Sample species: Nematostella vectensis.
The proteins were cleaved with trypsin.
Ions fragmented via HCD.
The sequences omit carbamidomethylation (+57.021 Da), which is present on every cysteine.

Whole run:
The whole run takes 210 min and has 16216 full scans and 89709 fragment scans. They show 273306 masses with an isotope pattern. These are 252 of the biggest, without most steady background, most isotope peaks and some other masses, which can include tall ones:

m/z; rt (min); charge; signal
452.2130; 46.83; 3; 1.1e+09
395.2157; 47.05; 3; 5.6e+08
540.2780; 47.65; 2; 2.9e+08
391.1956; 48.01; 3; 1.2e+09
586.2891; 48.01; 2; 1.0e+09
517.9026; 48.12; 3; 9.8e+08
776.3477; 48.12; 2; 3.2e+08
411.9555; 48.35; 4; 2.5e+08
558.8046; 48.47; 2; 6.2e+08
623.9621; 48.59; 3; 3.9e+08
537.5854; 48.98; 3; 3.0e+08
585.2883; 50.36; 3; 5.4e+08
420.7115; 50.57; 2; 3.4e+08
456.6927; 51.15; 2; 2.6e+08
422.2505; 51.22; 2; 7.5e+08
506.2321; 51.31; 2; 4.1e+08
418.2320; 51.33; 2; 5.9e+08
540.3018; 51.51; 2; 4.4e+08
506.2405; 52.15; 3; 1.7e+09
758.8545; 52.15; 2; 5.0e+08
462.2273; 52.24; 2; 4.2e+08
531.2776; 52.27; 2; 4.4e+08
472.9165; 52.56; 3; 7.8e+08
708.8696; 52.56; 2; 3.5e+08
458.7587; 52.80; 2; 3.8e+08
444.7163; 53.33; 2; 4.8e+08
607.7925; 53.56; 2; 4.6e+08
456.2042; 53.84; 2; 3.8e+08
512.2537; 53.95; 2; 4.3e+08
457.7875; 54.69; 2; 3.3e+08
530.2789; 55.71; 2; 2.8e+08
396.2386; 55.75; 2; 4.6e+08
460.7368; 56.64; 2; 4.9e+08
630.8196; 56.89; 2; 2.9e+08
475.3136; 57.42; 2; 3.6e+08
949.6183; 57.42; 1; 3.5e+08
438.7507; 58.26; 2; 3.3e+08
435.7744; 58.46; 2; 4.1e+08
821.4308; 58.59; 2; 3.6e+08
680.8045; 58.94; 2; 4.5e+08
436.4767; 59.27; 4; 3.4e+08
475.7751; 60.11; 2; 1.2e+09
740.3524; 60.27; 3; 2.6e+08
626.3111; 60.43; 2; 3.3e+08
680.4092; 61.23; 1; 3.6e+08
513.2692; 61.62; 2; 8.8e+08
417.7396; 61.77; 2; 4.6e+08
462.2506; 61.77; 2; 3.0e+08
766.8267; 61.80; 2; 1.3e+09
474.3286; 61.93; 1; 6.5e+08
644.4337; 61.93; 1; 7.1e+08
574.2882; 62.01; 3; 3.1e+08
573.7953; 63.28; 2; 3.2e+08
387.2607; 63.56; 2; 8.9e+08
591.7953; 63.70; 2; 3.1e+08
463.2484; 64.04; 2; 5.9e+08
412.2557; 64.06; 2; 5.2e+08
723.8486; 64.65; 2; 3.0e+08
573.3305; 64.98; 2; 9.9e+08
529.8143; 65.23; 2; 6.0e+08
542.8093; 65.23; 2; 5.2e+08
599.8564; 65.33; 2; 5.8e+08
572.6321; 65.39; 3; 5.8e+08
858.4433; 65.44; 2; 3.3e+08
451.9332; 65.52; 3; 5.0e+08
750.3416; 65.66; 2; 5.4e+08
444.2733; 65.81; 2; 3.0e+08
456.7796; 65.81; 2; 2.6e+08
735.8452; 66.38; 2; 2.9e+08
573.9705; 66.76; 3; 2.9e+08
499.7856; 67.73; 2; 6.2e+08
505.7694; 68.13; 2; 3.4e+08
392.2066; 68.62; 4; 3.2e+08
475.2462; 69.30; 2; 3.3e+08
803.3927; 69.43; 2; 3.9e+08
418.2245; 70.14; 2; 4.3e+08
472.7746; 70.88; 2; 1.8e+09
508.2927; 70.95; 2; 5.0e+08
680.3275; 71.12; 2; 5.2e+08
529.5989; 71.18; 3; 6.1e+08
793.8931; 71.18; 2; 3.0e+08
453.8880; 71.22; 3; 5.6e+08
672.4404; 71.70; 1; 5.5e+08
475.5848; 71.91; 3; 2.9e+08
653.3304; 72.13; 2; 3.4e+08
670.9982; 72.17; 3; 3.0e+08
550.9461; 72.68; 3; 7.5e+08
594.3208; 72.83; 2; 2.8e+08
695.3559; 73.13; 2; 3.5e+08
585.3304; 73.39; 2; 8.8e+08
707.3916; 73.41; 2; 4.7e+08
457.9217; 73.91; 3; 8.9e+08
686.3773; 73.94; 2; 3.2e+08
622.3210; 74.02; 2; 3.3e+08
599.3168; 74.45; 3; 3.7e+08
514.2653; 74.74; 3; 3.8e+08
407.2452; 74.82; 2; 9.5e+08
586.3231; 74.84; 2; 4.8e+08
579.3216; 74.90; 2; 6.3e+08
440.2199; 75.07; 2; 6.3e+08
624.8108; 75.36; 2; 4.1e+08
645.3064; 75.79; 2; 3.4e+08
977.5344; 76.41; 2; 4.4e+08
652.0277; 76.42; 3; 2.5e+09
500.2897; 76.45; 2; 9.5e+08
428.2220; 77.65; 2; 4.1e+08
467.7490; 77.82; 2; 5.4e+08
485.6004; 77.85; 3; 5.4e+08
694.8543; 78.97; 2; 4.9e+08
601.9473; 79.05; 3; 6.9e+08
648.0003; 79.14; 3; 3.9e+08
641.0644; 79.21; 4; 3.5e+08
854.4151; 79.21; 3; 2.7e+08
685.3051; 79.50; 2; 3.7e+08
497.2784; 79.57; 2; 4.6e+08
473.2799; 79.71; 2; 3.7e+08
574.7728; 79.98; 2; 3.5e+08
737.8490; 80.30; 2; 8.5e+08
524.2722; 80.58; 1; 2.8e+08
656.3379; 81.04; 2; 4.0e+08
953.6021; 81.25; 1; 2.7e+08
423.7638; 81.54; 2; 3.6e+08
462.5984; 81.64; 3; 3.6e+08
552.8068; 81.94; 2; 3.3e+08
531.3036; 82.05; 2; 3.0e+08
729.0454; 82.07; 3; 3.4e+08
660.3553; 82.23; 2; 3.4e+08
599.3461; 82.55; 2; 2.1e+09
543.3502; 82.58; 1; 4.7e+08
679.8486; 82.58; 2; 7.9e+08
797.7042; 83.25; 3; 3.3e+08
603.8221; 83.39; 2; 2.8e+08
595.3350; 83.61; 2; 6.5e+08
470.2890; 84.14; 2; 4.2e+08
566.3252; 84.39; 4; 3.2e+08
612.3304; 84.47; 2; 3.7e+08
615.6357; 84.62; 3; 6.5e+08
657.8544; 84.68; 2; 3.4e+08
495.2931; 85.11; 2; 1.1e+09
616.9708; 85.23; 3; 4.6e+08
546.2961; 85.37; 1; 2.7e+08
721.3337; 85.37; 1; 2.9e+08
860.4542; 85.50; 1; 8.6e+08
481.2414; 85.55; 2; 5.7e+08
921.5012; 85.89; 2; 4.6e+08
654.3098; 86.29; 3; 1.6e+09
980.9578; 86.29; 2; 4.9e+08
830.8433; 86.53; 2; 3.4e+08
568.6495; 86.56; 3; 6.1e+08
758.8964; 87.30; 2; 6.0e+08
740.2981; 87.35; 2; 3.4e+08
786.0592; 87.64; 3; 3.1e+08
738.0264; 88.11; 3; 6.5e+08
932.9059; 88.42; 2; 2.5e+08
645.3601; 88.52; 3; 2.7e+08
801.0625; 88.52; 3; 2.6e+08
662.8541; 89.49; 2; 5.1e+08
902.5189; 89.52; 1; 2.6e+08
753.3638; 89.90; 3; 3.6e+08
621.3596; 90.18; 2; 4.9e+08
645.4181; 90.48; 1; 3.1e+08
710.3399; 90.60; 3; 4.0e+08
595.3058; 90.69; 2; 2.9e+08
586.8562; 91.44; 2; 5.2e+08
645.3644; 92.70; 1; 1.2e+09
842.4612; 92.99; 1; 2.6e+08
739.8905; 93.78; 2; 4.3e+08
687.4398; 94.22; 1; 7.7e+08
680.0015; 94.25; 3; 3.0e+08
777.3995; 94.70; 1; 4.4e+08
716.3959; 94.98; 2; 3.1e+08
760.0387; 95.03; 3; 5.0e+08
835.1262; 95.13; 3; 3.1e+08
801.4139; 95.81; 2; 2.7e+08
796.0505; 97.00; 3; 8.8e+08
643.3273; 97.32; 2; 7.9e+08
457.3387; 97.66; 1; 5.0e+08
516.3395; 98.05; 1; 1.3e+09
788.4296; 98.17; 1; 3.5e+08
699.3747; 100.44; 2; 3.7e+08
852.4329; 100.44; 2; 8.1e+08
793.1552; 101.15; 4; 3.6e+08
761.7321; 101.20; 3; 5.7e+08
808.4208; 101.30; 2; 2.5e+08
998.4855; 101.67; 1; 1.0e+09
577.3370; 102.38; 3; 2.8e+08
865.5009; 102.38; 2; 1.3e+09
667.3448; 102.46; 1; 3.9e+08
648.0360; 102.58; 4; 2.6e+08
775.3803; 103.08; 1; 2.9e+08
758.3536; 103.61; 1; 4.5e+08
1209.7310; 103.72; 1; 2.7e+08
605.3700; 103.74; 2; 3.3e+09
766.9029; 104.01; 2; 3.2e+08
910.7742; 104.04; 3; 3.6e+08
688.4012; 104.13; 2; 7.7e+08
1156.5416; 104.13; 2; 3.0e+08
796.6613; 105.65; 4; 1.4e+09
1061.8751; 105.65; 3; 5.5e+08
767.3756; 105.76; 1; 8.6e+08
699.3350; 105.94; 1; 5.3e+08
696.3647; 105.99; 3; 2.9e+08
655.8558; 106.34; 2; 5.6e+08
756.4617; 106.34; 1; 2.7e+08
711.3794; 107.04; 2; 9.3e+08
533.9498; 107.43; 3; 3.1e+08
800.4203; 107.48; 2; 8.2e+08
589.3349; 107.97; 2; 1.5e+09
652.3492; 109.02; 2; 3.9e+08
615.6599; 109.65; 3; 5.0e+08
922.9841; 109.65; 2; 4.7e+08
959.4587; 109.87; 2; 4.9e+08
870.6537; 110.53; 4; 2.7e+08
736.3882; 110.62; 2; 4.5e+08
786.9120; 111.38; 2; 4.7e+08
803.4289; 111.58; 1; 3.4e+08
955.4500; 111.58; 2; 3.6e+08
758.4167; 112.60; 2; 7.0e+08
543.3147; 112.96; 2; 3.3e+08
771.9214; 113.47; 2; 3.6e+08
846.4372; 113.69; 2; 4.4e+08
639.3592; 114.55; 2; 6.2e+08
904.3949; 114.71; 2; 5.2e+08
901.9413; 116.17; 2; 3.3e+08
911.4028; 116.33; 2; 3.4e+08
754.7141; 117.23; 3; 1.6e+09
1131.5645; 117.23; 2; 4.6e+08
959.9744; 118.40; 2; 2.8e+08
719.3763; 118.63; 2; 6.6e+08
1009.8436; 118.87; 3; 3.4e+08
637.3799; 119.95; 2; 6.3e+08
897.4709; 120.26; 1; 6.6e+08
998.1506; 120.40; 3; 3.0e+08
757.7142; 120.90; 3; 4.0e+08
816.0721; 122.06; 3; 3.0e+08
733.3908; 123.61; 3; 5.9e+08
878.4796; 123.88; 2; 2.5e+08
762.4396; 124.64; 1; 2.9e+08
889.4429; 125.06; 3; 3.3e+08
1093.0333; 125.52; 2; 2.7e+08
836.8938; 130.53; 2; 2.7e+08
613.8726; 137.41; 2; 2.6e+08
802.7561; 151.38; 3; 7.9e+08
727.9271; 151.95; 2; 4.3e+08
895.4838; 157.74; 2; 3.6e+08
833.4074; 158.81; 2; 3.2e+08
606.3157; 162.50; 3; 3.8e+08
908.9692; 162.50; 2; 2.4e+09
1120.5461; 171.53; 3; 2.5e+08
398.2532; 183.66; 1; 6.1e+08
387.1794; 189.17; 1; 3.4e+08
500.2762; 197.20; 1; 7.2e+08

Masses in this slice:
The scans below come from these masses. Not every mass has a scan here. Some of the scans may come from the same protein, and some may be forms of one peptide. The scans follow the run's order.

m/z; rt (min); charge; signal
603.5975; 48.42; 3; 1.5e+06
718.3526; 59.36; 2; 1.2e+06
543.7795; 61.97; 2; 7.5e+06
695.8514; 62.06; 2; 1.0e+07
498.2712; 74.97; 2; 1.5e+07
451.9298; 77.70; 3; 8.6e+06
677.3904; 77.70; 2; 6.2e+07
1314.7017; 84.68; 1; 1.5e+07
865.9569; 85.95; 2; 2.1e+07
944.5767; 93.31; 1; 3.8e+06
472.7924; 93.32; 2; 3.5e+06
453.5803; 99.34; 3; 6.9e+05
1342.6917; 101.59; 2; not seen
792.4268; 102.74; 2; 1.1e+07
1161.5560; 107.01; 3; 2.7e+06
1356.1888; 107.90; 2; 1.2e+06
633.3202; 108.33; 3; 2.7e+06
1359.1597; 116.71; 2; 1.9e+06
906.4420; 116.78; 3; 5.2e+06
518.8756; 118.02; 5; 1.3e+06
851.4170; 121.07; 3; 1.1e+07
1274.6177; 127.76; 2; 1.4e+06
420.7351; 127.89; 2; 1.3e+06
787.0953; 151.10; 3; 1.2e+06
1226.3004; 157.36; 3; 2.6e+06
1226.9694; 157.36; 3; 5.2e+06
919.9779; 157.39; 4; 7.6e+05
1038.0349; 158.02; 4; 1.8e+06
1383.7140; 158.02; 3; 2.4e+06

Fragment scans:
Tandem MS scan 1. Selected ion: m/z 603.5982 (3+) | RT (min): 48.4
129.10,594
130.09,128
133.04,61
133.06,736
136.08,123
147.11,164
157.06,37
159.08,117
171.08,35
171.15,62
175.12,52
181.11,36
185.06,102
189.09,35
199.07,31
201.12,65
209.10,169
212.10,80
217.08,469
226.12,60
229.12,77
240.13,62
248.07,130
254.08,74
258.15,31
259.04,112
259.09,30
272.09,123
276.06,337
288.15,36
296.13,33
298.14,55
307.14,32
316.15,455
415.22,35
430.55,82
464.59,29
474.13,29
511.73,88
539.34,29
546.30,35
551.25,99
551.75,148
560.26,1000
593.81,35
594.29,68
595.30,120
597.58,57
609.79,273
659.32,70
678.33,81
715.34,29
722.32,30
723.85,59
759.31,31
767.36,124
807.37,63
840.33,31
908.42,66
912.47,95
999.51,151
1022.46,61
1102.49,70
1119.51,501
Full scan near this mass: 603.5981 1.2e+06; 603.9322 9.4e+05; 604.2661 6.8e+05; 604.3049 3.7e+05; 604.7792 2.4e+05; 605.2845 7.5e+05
First choice: DCSEVVPNTEKNCEK
Est. probability: 99%
Peak assignments:
  129.10 y1-H2O
  130.09 y1-NH3
  133.04 imm(C(cam))
  147.11 y1
  189.09 int. SE-CO
  199.07 int. SE-H2O
  201.12 int. EV-CO
  212.10 int. PN
  217.08 int. SE
  229.12 int. EV
  248.07 a2
  258.15 y2-H2O
  276.06 b2
  298.14 int. SEV-H2O
  316.15 int. SEV
  415.22 int. SEVV
  474.13 b4-H2O
  511.73 y8²⁺
  551.25 y9-H2O²⁺
  551.75 y9-NH3²⁺
  560.26 y9²⁺
  609.79 y10²⁺
  659.32 y11²⁺
  678.33 y5
  715.34 y12-NH3²⁺
  723.85 y12²⁺
  767.36 y13²⁺
  807.37 y6
  908.42 y7
  1022.46 y8
  1102.49 y9-NH3
  1119.51 y9

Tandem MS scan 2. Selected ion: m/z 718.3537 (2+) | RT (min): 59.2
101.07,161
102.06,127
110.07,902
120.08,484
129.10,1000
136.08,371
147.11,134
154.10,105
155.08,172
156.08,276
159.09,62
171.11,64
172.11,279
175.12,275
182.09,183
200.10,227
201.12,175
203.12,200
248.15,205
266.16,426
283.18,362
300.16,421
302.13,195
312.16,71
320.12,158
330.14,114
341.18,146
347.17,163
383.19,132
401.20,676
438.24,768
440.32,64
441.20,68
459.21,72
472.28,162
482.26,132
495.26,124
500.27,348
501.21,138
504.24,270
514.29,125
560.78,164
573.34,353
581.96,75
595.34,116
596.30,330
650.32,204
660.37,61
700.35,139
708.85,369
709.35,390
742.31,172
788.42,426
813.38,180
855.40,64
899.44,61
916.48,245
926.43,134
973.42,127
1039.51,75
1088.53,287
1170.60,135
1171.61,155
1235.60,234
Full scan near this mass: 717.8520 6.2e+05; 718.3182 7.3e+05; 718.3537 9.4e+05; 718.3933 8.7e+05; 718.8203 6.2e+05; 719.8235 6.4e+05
First choice: QAFGDQAGSPSLTR with an M+1 precursor
Est. probability: 99%
Peak assignments:
  101.07 a1
  120.08 imm(F)
  172.11 a2
  175.12 y1
  182.09 b2-H2O
  200.10 b2
  320.12 int. FGD
  347.17 b3
  501.21 b5-H2O
  573.34 y5
  660.37 y6
  708.85 parent-H2O²⁺
  709.35 parent-H2O²⁺ M+1
  788.42 y8
  916.48 y9
  1088.53 y11
  1235.60 y12

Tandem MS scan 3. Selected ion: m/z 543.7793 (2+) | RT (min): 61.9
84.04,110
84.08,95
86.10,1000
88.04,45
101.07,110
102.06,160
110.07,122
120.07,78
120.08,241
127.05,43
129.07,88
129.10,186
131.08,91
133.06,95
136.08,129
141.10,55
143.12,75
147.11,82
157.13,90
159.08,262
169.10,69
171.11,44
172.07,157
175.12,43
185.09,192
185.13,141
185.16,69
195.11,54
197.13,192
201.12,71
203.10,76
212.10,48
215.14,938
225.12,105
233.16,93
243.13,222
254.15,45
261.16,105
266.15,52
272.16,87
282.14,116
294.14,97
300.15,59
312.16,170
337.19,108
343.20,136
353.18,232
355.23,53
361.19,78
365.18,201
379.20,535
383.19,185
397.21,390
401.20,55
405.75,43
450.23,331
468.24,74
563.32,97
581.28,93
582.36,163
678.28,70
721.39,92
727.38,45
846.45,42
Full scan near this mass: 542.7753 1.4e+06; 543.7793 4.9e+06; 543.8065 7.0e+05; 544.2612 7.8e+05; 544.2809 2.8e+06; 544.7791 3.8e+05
First choice: GNADFPPAAVK
Est. probability: 90%
Peak assignments:
  84.08 imm(K-NH3)
  88.04 imm(D)
  120.08 imm(F)
  129.10 y1-H2O
  147.11 y1
  172.07 b2
  582.36 y6

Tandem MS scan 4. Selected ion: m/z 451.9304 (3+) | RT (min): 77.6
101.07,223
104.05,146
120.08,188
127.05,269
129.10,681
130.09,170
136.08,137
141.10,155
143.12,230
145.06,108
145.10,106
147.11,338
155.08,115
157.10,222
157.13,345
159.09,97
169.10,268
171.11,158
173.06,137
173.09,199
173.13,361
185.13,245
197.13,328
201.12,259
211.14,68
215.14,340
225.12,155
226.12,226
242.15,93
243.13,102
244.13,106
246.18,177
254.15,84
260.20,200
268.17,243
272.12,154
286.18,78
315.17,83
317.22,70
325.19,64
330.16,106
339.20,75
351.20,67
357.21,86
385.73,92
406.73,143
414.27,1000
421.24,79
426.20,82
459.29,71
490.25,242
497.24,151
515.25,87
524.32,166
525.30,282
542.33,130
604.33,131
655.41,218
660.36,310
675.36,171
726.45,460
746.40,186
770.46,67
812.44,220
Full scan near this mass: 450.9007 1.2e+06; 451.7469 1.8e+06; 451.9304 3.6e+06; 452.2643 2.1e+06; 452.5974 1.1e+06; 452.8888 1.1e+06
First choice: GDVATAIALQPAVK
Est. probability: 99%
Peak assignments:
  101.07 imm(Q)
  129.10 y1-H2O
  130.09 y1-NH3
  145.06 a2
  147.11 y1
  173.06 b2
  244.13 a3
  246.18 y2
  268.17 int. PAV
  272.12 b3
  286.18 int. TAI
  317.22 y3
  339.20 int. LQP
  357.21 int. ATAI
  414.27 y4
  426.20 b5-H2O
  497.24 b6-H2O
  515.25 b6
  525.30 y5-NH3
  542.33 y5
  655.41 y6
  726.45 y7
  812.44 b9

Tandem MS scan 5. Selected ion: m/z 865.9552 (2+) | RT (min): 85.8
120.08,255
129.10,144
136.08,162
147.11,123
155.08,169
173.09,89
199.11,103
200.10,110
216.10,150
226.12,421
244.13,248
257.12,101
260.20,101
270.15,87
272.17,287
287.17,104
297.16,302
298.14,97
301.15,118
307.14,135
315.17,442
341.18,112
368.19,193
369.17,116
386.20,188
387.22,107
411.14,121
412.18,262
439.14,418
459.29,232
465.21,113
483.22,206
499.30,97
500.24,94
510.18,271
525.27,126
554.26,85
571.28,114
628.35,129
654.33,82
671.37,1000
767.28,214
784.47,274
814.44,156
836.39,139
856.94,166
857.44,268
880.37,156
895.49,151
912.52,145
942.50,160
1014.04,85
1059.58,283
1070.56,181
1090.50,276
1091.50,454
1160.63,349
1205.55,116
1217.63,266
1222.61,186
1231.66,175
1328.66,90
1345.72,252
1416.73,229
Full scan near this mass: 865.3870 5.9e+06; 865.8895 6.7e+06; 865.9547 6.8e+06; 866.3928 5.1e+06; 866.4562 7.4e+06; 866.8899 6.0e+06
First choice: ATAAANATFQLPDAQIK
Est. probability: 99%
Peak assignments:
  120.08 imm(F)
  129.10 y1-H2O
  147.11 y1
  155.08 b2-H2O
  173.09 b2
  200.10 int. AQ
  226.12 b3-H2O
  244.13 b3
  257.12 int. AAN
  260.20 y2
  287.17 a4
  297.16 b4-H2O
  315.17 b4
  368.19 b5-H2O
  386.20 b5
  412.18 int. PDAQ
  459.29 y4
  483.22 b6-NH3
  500.24 b6
  525.27 int. PDAQI
  554.26 b7-NH3
  571.28 b7
  654.33 b8-H2O
  671.37 y6
  857.44 parent-NH3²⁺
  895.49 y8-NH3
  912.52 y8
  1059.58 y9
  1160.63 y10
  1231.66 y11
  1345.72 y12

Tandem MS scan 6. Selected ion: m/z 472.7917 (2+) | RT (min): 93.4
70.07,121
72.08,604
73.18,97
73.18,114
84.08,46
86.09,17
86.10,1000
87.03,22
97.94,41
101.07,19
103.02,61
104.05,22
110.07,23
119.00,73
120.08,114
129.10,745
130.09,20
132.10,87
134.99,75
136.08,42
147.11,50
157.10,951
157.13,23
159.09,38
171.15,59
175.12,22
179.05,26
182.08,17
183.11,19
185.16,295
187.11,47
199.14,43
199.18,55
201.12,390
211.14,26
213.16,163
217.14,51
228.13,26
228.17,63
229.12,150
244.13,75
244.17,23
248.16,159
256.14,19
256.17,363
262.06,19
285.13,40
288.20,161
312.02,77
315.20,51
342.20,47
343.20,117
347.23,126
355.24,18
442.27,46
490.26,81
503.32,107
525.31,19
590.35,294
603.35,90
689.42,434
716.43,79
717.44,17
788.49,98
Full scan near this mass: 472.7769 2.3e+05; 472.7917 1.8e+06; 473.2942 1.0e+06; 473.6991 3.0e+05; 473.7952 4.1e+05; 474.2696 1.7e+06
First choice: (carb)-LVVSGVVTK
Est. probability: 90%
Peak assignments:
  72.08 imm(V)
  84.08 imm(K-NH3)
  86.10 imm(L/I)
  129.10 a1
  130.09 y1-NH3
  147.11 y1
  157.10 b1
  171.15 int. VV-CO
  183.11 int. VT-H2O
  187.11 int. VS
  199.14 int. VV
  201.12 int. VT
  228.17 a2
  244.13 int. VSG
  248.16 y2
  256.17 b2
  343.20 int. VVSG
  347.23 y3
  355.24 b3
  442.27 b4
  503.32 y5
  590.35 y6
  689.42 y7
  788.49 y8

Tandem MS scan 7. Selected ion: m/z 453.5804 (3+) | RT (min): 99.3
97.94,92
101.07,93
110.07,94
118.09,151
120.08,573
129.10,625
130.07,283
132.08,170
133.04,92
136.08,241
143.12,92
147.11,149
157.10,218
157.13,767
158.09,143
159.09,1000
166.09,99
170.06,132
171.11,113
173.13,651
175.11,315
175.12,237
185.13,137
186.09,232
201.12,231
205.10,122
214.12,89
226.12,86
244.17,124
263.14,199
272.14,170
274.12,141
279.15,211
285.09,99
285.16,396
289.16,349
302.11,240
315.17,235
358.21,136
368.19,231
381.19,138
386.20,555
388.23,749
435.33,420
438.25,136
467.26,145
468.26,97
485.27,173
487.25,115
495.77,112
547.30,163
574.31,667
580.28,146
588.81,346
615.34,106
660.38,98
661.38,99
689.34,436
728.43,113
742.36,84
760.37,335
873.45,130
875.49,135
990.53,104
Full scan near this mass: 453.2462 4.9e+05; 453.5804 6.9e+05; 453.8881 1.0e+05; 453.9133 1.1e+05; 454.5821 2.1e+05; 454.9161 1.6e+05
First choice: TVNAVIADWVNR with an M+1 precursor
Est. probability: 99%
Peak assignments:
  143.12 int. AV-CO
  157.13 int. IA-CO
  158.09 y1-NH3
  159.09 imm(W)
  171.11 int. AV
  173.13 a2
  175.12 y1
  185.13 int. IA
  186.09 int. NA
  201.12 b2
  214.12 int. VN
  272.14 y2-NH3
  274.12 int. DW-CO
  279.15 y4-NH3²⁺
  285.16 int. VNA
  289.16 y2
  302.11 int. DW
  315.17 b3
  358.21 a4
  368.19 b4-H2O
  386.20 b4
  388.23 y3
  467.26 b5-H2O
  485.27 b5
  574.31 y4
  689.34 y5
  742.36 y6-H2O
  760.37 y6
  873.45 y7

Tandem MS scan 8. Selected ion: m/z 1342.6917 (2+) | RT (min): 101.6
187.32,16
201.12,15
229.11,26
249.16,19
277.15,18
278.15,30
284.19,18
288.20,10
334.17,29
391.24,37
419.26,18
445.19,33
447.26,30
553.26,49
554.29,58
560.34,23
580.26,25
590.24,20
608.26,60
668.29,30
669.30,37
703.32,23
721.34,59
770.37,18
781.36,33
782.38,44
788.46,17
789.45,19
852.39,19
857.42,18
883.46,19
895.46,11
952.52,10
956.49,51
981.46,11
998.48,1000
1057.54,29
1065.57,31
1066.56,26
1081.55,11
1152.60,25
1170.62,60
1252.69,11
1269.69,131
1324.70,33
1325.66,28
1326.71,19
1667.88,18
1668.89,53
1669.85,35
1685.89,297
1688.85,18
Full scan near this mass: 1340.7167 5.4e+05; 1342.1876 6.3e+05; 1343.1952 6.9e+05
First choice: unknown

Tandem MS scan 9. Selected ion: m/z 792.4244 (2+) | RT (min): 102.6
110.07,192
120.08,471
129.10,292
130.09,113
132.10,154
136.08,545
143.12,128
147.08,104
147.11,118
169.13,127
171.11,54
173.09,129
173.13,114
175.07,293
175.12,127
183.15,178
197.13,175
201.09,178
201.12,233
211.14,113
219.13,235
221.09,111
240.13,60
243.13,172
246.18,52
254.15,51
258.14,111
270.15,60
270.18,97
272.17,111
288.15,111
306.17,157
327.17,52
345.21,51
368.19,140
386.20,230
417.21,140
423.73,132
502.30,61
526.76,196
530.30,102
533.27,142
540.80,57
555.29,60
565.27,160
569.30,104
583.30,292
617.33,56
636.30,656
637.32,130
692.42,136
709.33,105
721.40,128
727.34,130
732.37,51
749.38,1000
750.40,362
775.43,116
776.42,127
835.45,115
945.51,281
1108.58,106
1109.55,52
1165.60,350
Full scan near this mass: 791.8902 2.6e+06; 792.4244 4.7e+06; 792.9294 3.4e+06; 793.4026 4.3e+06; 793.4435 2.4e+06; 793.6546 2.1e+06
First choice: INEHAAIPVYGISSL
Est. probability: 99%
Peak assignments:
  110.07 imm(H)
  132.10 y1
  136.08 imm(Y)
  143.12 int. GI-CO
  147.08 int. SS-CO
  169.13 int. PV-CO
  171.11 int. GI
  175.07 int. SS
  183.15 int. IP-CO
  197.13 int. PV
  201.12 y2-H2O
  211.14 int. IP
  219.13 y2
  221.09 int. YG
  240.13 int. GIS-H2O
  258.14 int. GIS
  288.15 y3-H2O
  306.17 y3
  417.21 int. PVYG
  423.73 b8²⁺
  530.30 int. PVYGI
  565.27 b5
  583.30 b11²⁺
  617.33 int. PVYGIS
  636.30 b6
  721.40 a7
  732.37 b7-NH3
  749.38 b7
  835.45 y8
  945.51 b9
  1108.58 b10
  1165.60 b11

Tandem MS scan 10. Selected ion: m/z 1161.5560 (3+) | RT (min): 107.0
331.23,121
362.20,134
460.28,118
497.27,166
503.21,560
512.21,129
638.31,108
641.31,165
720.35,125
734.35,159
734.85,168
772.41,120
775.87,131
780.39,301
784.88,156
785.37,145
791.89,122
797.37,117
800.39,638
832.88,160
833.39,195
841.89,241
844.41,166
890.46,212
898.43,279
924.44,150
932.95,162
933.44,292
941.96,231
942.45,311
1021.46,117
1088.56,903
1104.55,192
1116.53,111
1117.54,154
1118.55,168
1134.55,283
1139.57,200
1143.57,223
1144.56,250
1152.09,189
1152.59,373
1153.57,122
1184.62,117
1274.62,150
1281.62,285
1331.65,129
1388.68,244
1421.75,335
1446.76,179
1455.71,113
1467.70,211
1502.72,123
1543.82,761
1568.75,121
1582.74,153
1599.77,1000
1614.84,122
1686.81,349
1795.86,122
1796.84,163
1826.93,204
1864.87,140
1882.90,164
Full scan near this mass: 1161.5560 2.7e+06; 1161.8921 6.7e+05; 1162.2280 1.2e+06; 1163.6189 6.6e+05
First choice: FNGGGHLNHSIFWTNLSPNGGGEPTGELMEAIK with an M+1 precursor
Est. probability: 99%
Peak assignments:
  331.23 y3
  460.28 y4
  512.21 int. PNGGGE
  641.31 b12²⁺
  734.35 b13²⁺
  734.85 b13²⁺ M+1
  775.87 b14-H2O²⁺
  784.88 b14²⁺
  791.89 y16-NH3²⁺
  797.37 b8
  800.39 y16²⁺
  832.88 b15-H2O²⁺
  833.39 b15-NH3²⁺
  841.89 b15²⁺
  890.46 y8
  898.43 b16²⁺
  932.95 b17-H2O²⁺
  933.44 b17-NH3²⁺
  941.96 b17²⁺
  942.45 b17²⁺ M+1
  1021.46 b10
  1088.56 y10
  1116.53 b11-H2O
  1117.54 b11-H2O M+1
  1118.55 b11-H2O M+2
  1134.55 b11
  1274.62 y12
  1281.62 b12
  1331.65 y13
  1388.68 y14
  1467.70 b13
  1502.72 y15
  1568.75 b14
  1582.74 y16-NH3
  1599.77 y16
  1686.81 y17
  1795.86 b16
  1864.87 b17-H2O
  1882.90 b17

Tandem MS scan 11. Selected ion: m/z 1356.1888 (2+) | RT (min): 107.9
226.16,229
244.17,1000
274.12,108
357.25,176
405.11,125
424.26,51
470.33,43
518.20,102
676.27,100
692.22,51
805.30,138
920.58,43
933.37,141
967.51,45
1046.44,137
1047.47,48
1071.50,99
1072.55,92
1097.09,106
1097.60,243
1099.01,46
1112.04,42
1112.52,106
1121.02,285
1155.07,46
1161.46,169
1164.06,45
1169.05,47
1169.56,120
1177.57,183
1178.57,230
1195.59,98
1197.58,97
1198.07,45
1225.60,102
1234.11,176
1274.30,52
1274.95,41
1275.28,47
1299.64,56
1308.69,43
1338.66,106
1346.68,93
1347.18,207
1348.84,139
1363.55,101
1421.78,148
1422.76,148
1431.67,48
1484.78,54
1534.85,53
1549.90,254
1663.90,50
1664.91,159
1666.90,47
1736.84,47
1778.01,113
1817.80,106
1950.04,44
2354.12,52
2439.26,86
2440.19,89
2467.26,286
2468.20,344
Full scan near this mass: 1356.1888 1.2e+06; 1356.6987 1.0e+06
First choice: ICEDSAEQLDSDALNRPLNVLIPK with an M+1 precursor
Est. probability: 99%
Peak assignments:
  226.16 y2-H2O
  244.17 y2
  274.12 b2
  357.25 y3
  405.11 int. CED
  424.26 int. PLNV
  470.33 y4
  518.20 b4
  676.27 b6
  805.30 b7
  933.37 b8
  1046.44 b9
  1071.50 b19²⁺
  1097.09 y20²⁺
  1112.04 b20-H2O²⁺
  1112.52 b20-NH3²⁺
  1121.02 b20²⁺
  1161.46 b10
  1169.05 b21-NH3²⁺
  1169.56 b21-NH3²⁺ M+1
  1177.57 b21²⁺
  1225.60 b22-NH3²⁺
  1234.11 b22²⁺
  1346.68 parent-H2O²⁺
  1347.18 parent-NH3²⁺
  1363.55 b12
  1549.90 y14
  1664.91 y15
  1778.01 y16
  1817.80 b16
  2354.12 b21

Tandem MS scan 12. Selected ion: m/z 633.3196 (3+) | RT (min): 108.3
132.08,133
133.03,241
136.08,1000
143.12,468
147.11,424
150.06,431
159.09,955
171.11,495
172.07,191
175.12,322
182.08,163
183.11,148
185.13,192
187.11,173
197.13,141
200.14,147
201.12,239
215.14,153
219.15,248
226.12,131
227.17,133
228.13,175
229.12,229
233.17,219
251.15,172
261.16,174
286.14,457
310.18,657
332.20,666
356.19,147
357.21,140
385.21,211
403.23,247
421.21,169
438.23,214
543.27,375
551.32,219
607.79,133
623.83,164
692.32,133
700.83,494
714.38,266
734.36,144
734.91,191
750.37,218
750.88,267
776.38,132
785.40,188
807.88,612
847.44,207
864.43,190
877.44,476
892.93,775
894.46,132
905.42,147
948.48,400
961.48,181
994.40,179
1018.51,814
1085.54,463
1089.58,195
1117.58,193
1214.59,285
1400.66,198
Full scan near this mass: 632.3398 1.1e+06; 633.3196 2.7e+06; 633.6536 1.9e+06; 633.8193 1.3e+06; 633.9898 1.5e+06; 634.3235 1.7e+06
First choice: LGIDVWEHAYYLQYK
Est. probability: 99%
Peak assignments:
  136.08 imm(Y)
  143.12 a2
  147.11 y1
  159.09 imm(W)
  171.11 b2
  201.12 int. ID-CO
  229.12 int. ID
  286.14 int. GID
  310.18 y2
  385.21 int. GIDV
  421.21 y3-NH3
  438.23 y3
  543.27 y8²⁺
  551.32 y4
  607.79 y9²⁺
  692.32 y10-NH3²⁺
  700.83 y10²⁺
  714.38 y5
  750.37 y11²⁺
  750.88 y11²⁺ M+1
  807.88 y12²⁺
  864.43 y13²⁺
  877.44 y6
  892.93 y14²⁺
  948.48 y7
  1085.54 y8
  1214.59 y9
  1400.66 y10

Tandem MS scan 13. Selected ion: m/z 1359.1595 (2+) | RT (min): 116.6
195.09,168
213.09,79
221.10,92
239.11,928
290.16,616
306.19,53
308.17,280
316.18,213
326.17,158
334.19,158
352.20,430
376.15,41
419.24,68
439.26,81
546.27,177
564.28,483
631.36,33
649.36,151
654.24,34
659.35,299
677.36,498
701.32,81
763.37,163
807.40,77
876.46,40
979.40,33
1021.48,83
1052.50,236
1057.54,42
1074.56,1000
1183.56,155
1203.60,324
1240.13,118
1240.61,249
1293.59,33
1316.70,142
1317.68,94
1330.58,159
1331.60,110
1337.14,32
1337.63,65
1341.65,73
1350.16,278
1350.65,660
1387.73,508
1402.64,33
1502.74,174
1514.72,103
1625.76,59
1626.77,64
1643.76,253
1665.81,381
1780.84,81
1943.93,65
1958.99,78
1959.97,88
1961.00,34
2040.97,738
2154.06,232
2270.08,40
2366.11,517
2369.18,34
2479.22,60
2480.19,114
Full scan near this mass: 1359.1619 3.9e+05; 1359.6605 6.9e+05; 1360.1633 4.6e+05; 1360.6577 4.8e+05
First choice: HTLPDLPYDYDALEPTINTEIMR
Est. probability: 99%
Peak assignments:
  213.09 int. PD
  221.10 b2-H2O
  239.11 b2
  326.17 int. LPD
  334.19 b3-H2O
  352.20 b3
  376.15 int. PYD
  419.24 y3
  439.26 int. LPDL
  546.27 b5-H2O
  564.28 b5
  649.36 a6
  654.24 int. PYDYD
  659.35 b6-H2O
  677.36 b6
  701.32 b12²⁺
  763.37 y6
  876.46 y7
  1052.50 b9
  1057.54 y9-NH3
  1074.56 y9
  1183.56 y20²⁺
  1203.60 y10
  1316.70 y11
  1330.58 b11
  1350.16 parent-H2O²⁺
  1350.65 parent-NH3²⁺
  1387.73 y12
  1502.74 y13
  1514.72 b13
  1625.76 b14-H2O
  1626.77 b14-H2O M+1
  1643.76 b14
  1665.81 y14
  1780.84 y15
  1943.93 y16
  2040.97 y17
  2154.06 y18
  2366.11 y20
  2479.22 y21

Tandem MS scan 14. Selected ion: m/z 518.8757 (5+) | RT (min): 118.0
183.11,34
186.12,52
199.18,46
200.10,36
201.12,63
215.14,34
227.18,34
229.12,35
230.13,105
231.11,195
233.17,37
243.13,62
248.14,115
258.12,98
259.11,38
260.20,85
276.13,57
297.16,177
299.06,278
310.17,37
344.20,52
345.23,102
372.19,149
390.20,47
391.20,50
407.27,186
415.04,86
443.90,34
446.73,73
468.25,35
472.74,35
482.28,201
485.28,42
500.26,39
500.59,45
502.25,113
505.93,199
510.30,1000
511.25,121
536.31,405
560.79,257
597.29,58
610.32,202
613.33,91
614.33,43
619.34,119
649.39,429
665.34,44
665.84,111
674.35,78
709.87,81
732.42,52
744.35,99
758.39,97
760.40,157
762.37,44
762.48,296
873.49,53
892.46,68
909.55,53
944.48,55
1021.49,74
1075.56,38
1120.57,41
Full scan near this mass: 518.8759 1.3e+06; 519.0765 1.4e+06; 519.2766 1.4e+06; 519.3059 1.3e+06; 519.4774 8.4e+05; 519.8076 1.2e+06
First choice: ELKDEFLSLPAQVVECLHHGIR
Est. probability: 99%
Peak assignments:
  215.14 a2
  243.13 b2
  297.16 int. PAQ
  310.17 y5²⁺
  345.23 y3
  372.19 int. EFL-H2O
  390.20 int. EFL
  446.73 y7²⁺
  468.25 b4-H2O
  472.74 b8-H2O²⁺
  482.28 y4
  502.25 y8-H2O²⁺
  505.93 y13³⁺
  511.25 y8²⁺
  560.79 y9²⁺
  597.29 b5-H2O
  610.32 y10²⁺
  619.34 y5
  665.34 y11-H2O²⁺
  665.84 y11-NH3²⁺
  674.35 y11²⁺
  709.87 y12²⁺
  732.42 y6
  744.35 b6-H2O
  758.39 y13²⁺
  762.37 b6
  892.46 y7
  944.48 b8-H2O
  1021.49 y8
  1075.56 b9
  1120.57 y9
Another precursor seems to contribute: QFLLEFLK/2 at m/z 519.31, with y2 260.20, b2 276.13, y3 407.27, y4 536.31, y5 649.39, y6 762.48, y7 909.55

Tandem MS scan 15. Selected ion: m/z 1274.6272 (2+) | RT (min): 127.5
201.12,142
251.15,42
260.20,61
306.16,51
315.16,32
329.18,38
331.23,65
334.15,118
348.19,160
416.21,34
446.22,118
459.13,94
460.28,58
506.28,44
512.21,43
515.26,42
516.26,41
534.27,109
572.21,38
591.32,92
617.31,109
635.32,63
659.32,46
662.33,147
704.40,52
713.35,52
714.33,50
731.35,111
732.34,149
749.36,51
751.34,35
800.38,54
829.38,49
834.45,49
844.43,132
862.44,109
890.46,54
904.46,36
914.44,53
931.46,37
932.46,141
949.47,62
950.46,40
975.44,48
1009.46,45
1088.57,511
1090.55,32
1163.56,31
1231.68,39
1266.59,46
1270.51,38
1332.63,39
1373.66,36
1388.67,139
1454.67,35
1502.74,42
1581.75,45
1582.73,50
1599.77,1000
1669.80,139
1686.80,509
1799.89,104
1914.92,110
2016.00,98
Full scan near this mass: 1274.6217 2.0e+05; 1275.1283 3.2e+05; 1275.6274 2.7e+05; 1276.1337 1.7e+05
First choice: SIFWTNLSPNGGGEPTGELMEAIK
Est. probability: 99%
Peak assignments:
  201.12 b2
  260.20 y2
  306.16 int. FW-CO
  315.16 int. NLS
  329.18 int. TNL
  331.23 y3
  334.15 int. FW
  348.19 b3
  416.21 int. TNLS
  460.28 y4
  506.28 a4
  512.21 int. PNGGGE
  515.26 int. WTNL
  516.26 b4-H2O
  534.27 b4
  591.32 y5
  617.31 b5-H2O
  635.32 b5
  704.40 y6
  731.35 b6-H2O
  732.34 b6-NH3
  749.36 b6
  834.45 a7
  844.43 b7-H2O
  862.44 b7
  890.46 y8
  931.46 b8-H2O
  932.46 b8-NH3
  949.47 b8
  1088.57 y10
  1388.67 y14
  1581.75 y16-H2O
  1582.73 y16-NH3
  1599.77 y16
  1686.80 y17
  1799.89 y18

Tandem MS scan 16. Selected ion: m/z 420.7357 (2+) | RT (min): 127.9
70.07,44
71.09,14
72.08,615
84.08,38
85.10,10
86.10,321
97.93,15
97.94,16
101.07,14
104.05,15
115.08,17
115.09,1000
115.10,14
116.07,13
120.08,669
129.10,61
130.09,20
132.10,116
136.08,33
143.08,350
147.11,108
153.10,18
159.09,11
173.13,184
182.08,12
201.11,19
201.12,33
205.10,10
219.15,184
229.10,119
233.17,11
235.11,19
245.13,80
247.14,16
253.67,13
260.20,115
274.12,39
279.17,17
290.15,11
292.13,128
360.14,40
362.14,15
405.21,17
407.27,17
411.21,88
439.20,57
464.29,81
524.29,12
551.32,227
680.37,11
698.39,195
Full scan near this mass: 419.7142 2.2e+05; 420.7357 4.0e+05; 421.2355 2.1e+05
First choice: AAFSGFIK
Est. probability: 99%
Peak assignments:
  84.08 imm(K-NH3)
  86.10 imm(L/I)
  115.09 a2
  120.08 imm(F)
  129.10 y1-H2O
  130.09 y1-NH3
  143.08 b2
  147.11 y1
  205.10 int. GF
  235.11 int. FS
  260.20 y2
  274.12 int. FSG-H2O
  290.15 b3
  292.13 int. FSG
  405.21 int. SGFI
  407.27 y3
  439.20 int. FSGF
  464.29 y4
  551.32 y5
  680.37 y6-H2O
  698.39 y6

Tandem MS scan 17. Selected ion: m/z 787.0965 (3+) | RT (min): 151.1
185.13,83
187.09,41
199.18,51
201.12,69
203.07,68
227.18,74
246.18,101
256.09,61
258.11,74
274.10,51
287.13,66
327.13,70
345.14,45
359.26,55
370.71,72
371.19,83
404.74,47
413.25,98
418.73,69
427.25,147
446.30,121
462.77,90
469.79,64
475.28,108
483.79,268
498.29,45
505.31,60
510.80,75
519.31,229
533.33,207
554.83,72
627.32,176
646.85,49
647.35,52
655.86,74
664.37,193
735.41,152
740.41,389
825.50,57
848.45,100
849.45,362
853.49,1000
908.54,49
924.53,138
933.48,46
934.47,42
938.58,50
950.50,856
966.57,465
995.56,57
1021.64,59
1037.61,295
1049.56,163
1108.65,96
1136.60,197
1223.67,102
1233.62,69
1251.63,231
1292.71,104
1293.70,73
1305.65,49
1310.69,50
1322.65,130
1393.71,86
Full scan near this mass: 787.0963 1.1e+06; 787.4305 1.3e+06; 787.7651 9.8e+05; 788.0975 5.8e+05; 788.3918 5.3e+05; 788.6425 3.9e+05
First choice: NLRQDLLLAADSVTNAMSSLVK
Est. probability: 99%
Peak assignments:
  185.13 int. LA
  199.18 int. LL-CO
  201.12 int. VT
  203.07 int. DS
  227.18 int. LL
  246.18 y2
  256.09 int. ADS-H2O
  258.11 int. AAD
  274.10 int. ADS
  287.13 int. TNA
  345.14 int. AADS
  359.26 y3
  370.71 b6²⁺
  371.19 int. LAAD
  418.73 b7-NH3²⁺
  427.25 b7²⁺
  446.30 y4
  475.28 b8-NH3²⁺
  483.79 b8²⁺
  510.80 b9-NH3²⁺
  519.31 b9²⁺
  533.33 y5
  554.83 b10²⁺
  627.32 b5
  646.85 b12-H2O²⁺
  647.35 b12-H2O²⁺ M+1
  655.86 b12²⁺
  664.37 y6
  735.41 y7
  740.41 b6
  825.50 a7
  848.45 b16²⁺
  849.45 y8
  853.49 b7
  938.58 a8
  950.50 y9
  966.57 b8
  1037.61 b9
  1049.56 y10
  1108.65 b10
  1136.60 y11
  1223.67 b11
  1233.62 y12-H2O
  1251.63 y12
  1322.65 y13
  1393.71 y14

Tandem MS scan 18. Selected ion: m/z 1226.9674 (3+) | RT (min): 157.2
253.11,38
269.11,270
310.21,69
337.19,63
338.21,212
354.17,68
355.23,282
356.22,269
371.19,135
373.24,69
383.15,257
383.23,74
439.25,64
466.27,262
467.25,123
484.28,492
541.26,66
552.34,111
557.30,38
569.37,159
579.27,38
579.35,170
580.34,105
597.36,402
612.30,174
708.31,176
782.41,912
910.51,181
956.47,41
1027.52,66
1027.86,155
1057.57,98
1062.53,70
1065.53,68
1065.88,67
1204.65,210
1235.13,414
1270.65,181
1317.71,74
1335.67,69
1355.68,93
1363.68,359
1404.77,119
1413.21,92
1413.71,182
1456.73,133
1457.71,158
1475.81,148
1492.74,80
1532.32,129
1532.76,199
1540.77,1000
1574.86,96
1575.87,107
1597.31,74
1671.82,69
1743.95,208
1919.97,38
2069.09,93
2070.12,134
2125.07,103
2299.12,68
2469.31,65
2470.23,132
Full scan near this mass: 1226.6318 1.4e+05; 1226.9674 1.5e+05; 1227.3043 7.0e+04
First choice: ELLQLPASVGEAPTFGFTEDVASIFFKPQGPLDR with an M+2 precursor
Est. probability: 99%
Peak assignments:
  338.21 b3-H2O
  355.23 int. LLQ
  356.22 b3
  466.27 b4-H2O
  467.25 b4-NH3
  484.28 b4
  541.26 int. PASVGE
  557.30 y5
  569.37 a5
  579.35 b5-H2O
  580.34 b5-NH3
  597.36 b5
  782.41 y7
  910.51 y8
  1057.57 y9
  1062.53 y19²⁺
  1204.65 y10
  1235.13 y22²⁺
  1270.65 y23²⁺
  1317.71 y11
  1363.68 y25²⁺
  1404.77 y12
  1413.21 y26²⁺
  1413.71 y26²⁺ M+1
  1456.73 y27²⁺
  1475.81 y13
  1540.77 y29²⁺
  1574.86 y14
  1575.87 y14 M+1
  1597.31 y30²⁺
  1919.97 y17

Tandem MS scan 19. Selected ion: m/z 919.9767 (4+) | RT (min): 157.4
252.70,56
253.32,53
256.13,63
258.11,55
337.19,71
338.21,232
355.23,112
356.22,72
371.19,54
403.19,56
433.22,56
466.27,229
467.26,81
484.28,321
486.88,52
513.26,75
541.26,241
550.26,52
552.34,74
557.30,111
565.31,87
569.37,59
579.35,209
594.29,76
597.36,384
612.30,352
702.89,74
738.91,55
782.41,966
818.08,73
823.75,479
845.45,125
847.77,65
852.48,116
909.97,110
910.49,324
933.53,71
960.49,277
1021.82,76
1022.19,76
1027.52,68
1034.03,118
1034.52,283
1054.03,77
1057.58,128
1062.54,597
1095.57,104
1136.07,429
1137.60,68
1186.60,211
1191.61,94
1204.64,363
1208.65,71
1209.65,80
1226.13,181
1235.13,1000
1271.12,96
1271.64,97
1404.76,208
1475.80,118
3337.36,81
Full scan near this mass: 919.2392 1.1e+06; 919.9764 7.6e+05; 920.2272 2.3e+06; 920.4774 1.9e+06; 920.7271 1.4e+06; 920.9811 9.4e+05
First choice: ELLQLPASVGEAPTFGFTEDVASIFFKPQGPLDR
Est. probability: 99%
Peak assignments:
  258.11 int. GEA
  338.21 b3-H2O
  355.23 int. LLQ
  356.22 b3
  466.27 b4-H2O
  484.28 b4
  541.26 int. PASVGE
  550.26 int. PTFGF
  557.30 y5
  569.37 a5
  579.35 b5-H2O
  597.36 b5
  702.89 y12²⁺
  782.41 y7
  823.75 y22³⁺
  845.45 y15²⁺
  852.48 b8
  909.97 y16²⁺
  933.53 b9-H2O
  960.49 y17²⁺
  1027.52 y29³⁺
  1034.03 y18²⁺
  1034.52 y18²⁺ M+1
  1054.03 y19-NH3²⁺
  1057.58 y9
  1062.54 y19²⁺
  1136.07 y20²⁺
  1137.60 b11
  1186.60 y21²⁺
  1191.61 b12-NH3
  1204.64 y10
  1208.65 b12
  1209.65 b12 M+1
  1226.13 y22-H2O²⁺
  1235.13 y22²⁺
  1404.76 y12
  1475.80 y13

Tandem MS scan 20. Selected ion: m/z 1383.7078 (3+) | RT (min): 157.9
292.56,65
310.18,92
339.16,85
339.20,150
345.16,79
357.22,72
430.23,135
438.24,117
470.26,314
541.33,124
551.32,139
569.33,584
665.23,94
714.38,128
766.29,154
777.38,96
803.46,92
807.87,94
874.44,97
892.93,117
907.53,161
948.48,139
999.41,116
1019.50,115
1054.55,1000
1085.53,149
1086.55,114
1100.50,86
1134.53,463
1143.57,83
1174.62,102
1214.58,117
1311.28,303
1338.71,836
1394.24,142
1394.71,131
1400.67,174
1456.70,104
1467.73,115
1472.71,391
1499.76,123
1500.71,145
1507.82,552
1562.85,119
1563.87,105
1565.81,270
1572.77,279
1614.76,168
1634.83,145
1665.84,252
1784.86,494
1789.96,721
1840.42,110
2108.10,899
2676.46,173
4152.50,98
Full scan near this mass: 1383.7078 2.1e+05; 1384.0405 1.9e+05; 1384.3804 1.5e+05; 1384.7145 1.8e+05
First choice: LAIATCFNQDPLQPTTGLVPLLGIDVWEHAYYLQYK with an M+1 precursor
Est. probability: 75%
Alternative assignments: LAIATCFNQDPLQ(deam)PTTGLVPLLGIDVWEHAYYLQYK (10%)
Peak assignments (best match):
  310.18 y2
  339.20 int. PLQ
  357.22 int. AIAT
  438.24 y3
  470.26 int. PTTGL
  551.32 y4
  569.33 int. PTTGLV
  714.38 y5
  807.87 y12²⁺
  892.93 y14²⁺
  948.48 y7
  1019.50 b9
  1054.55 y17²⁺
  1085.53 y8
  1134.53 b10
  1214.58 y9
  1338.71 y23²⁺
  1394.24 y24-NH3²⁺
  1400.67 y10
  1472.71 b13
  1499.76 y11
  1507.82 y26²⁺
  1614.76 y12
  1784.86 y14
  2108.10 y17
  2676.46 y23

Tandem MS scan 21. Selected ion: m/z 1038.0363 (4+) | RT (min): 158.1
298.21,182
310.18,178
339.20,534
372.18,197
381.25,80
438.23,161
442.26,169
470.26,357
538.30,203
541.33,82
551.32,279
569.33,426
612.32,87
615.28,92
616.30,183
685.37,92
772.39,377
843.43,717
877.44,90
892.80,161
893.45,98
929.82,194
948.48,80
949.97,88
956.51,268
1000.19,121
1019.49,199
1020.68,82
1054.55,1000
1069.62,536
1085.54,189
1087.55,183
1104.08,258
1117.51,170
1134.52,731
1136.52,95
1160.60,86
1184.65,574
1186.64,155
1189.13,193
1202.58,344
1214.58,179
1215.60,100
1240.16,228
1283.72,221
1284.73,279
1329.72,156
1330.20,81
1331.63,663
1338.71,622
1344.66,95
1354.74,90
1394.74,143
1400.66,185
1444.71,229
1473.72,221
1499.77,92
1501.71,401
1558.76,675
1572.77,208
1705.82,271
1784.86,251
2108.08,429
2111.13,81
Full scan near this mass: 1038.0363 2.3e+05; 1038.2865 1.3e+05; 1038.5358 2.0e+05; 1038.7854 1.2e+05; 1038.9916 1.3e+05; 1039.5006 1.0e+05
First choice: LAIATCFNQDPLQPTTGLVPLLGIDVWEHAYYLQYK with an M+1 precursor
Est. probability: 95%
Peak assignments:
  298.21 b3
  310.18 y2
  339.20 int. PLQ
  381.25 int. PLLG
  438.23 y3
  470.26 int. PTTGL
  551.32 y4
  569.33 int. PTTGLV
  612.32 b6-H2O
  877.44 y6
  892.80 y23³⁺
  948.48 y7
  1019.49 b9
  1054.55 y17²⁺
  1085.54 y8
  1104.08 y18²⁺
  1134.52 b10
  1189.13 y20²⁺
  1214.58 y9
  1330.20 y23-NH3²⁺
  1338.71 y23²⁺
  1344.66 b12
  1400.66 y10
  1784.86 y14
  2108.08 y17

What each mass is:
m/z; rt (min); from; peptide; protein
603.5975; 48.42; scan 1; DCSEVVPNTEKNCEK; Uncharacterized protein (A7SJ27)
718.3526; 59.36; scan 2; QAFGDQAGSPSLTR with an M+1 precursor; ZZ-type domain-containing protein (A7RKW6)
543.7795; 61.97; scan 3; GNADFPPAAVK; Death-associated protein 1 (A7RHN6)
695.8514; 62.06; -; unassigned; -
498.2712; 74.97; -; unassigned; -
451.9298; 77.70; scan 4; GDVATAIALQPAVK; Superoxide dismutase (A7RHP7)
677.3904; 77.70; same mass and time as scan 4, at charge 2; GDVATAIALQPAVK; Superoxide dismutase (A7RHP7)
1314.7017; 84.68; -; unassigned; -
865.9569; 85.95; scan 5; ATAAANATFQLPDAQIK; Uncharacterized protein (A7S0Z5)
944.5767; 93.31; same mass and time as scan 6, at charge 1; (carb)-LVVSGVVTK; Death-associated protein 1 (A7RHN6)
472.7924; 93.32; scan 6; (carb)-LVVSGVVTK; Death-associated protein 1 (A7RHN6)
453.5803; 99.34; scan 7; TVNAVIADWVNR with an M+1 precursor; Uncharacterized protein (A7SJ27)
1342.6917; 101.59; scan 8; unassigned; -
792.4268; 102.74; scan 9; INEHAAIPVYGISSL; Uncharacterized protein (A7S0Z5)
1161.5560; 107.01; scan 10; FNGGGHLNHSIFWTNLSPNGGGEPTGELMEAIK with an M+1 precursor; Superoxide dismutase (A7RHP7)
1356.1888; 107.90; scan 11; ICEDSAEQLDSDALNRPLNVLIPK with an M+1 precursor; Importin N-terminal domain-containing protein (A7S6U9)
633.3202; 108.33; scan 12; LGIDVWEHAYYLQYK; Superoxide dismutase (A7RHP7)
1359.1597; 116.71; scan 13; HTLPDLPYDYDALEPTINTEIMR; Superoxide dismutase (A7RHP7)
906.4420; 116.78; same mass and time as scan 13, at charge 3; HTLPDLPYDYDALEPTINTEIMR; Superoxide dismutase (A7RHP7)
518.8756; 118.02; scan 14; ELKDEFLSLPAQVVECLHHGIR; Tudor domain-containing protein (A7SJJ0)
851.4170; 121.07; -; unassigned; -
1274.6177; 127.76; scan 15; SIFWTNLSPNGGGEPTGELMEAIK; Superoxide dismutase (A7RHP7)
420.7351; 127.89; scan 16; AAFSGFIK; Cullin family profile domain-containing protein (A7SKY8)
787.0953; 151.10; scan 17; NLRQDLLLAADSVTNAMSSLVK; ZZ-type domain-containing protein (A7RKW6)
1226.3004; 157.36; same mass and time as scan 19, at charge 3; ELLQLPASVGEAPTFGFTEDVASIFFKPQGPLDR; ZZ-type domain-containing protein (A7RKW6)
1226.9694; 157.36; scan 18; ELLQLPASVGEAPTFGFTEDVASIFFKPQGPLDR with an M+2 precursor; ZZ-type domain-containing protein (A7RKW6)
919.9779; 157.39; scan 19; ELLQLPASVGEAPTFGFTEDVASIFFKPQGPLDR; ZZ-type domain-containing protein (A7RKW6)
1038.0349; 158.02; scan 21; LAIATCFNQDPLQPTTGLVPLLGIDVWEHAYYLQYK with an M+1 precursor; Superoxide dismutase (A7RHP7)
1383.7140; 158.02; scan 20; LAIATCFNQDPLQPTTGLVPLLGIDVWEHAYYLQYK with an M+1 precursor (uncertain); Superoxide dismutase (A7RHP7)

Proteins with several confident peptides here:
- Scans 1 and 7: 2 peptides of Uncharacterized protein (NEMVEDRAFT_v1g213049, A7SJ27). These scans cover residues 255-269 and 317-328 of its 356 residues.
- Scans 2, 17, 18 and 19: 3 peptides of ZZ-type domain-containing protein (NEMVEDRAFT_v1g85254, A7RKW6). These scans cover residues 149-182 and 552-587 of its 593 residues.
- Scans 3 and 6: 2 peptides of Death-associated protein 1 (NEMVEDRAFT_v1g82268, A7RHN6). These scans cover residues 1-20 of its 52 residues.
- Scans 4, 10, 12, 13, 15, 20 and 21: 6 peptides of Superoxide dismutase (NEMVEDRAFT_v1g236349, A7RHP7). These scans cover residues 25-47, 75-121 and 158-193 of its 221 residues.
- Scans 5 and 9: 2 peptides of Uncharacterized protein (NEMVEDRAFT_v1g242083, A7S0Z5). These scans cover residues 53-67 and 87-103 of its 146 residues.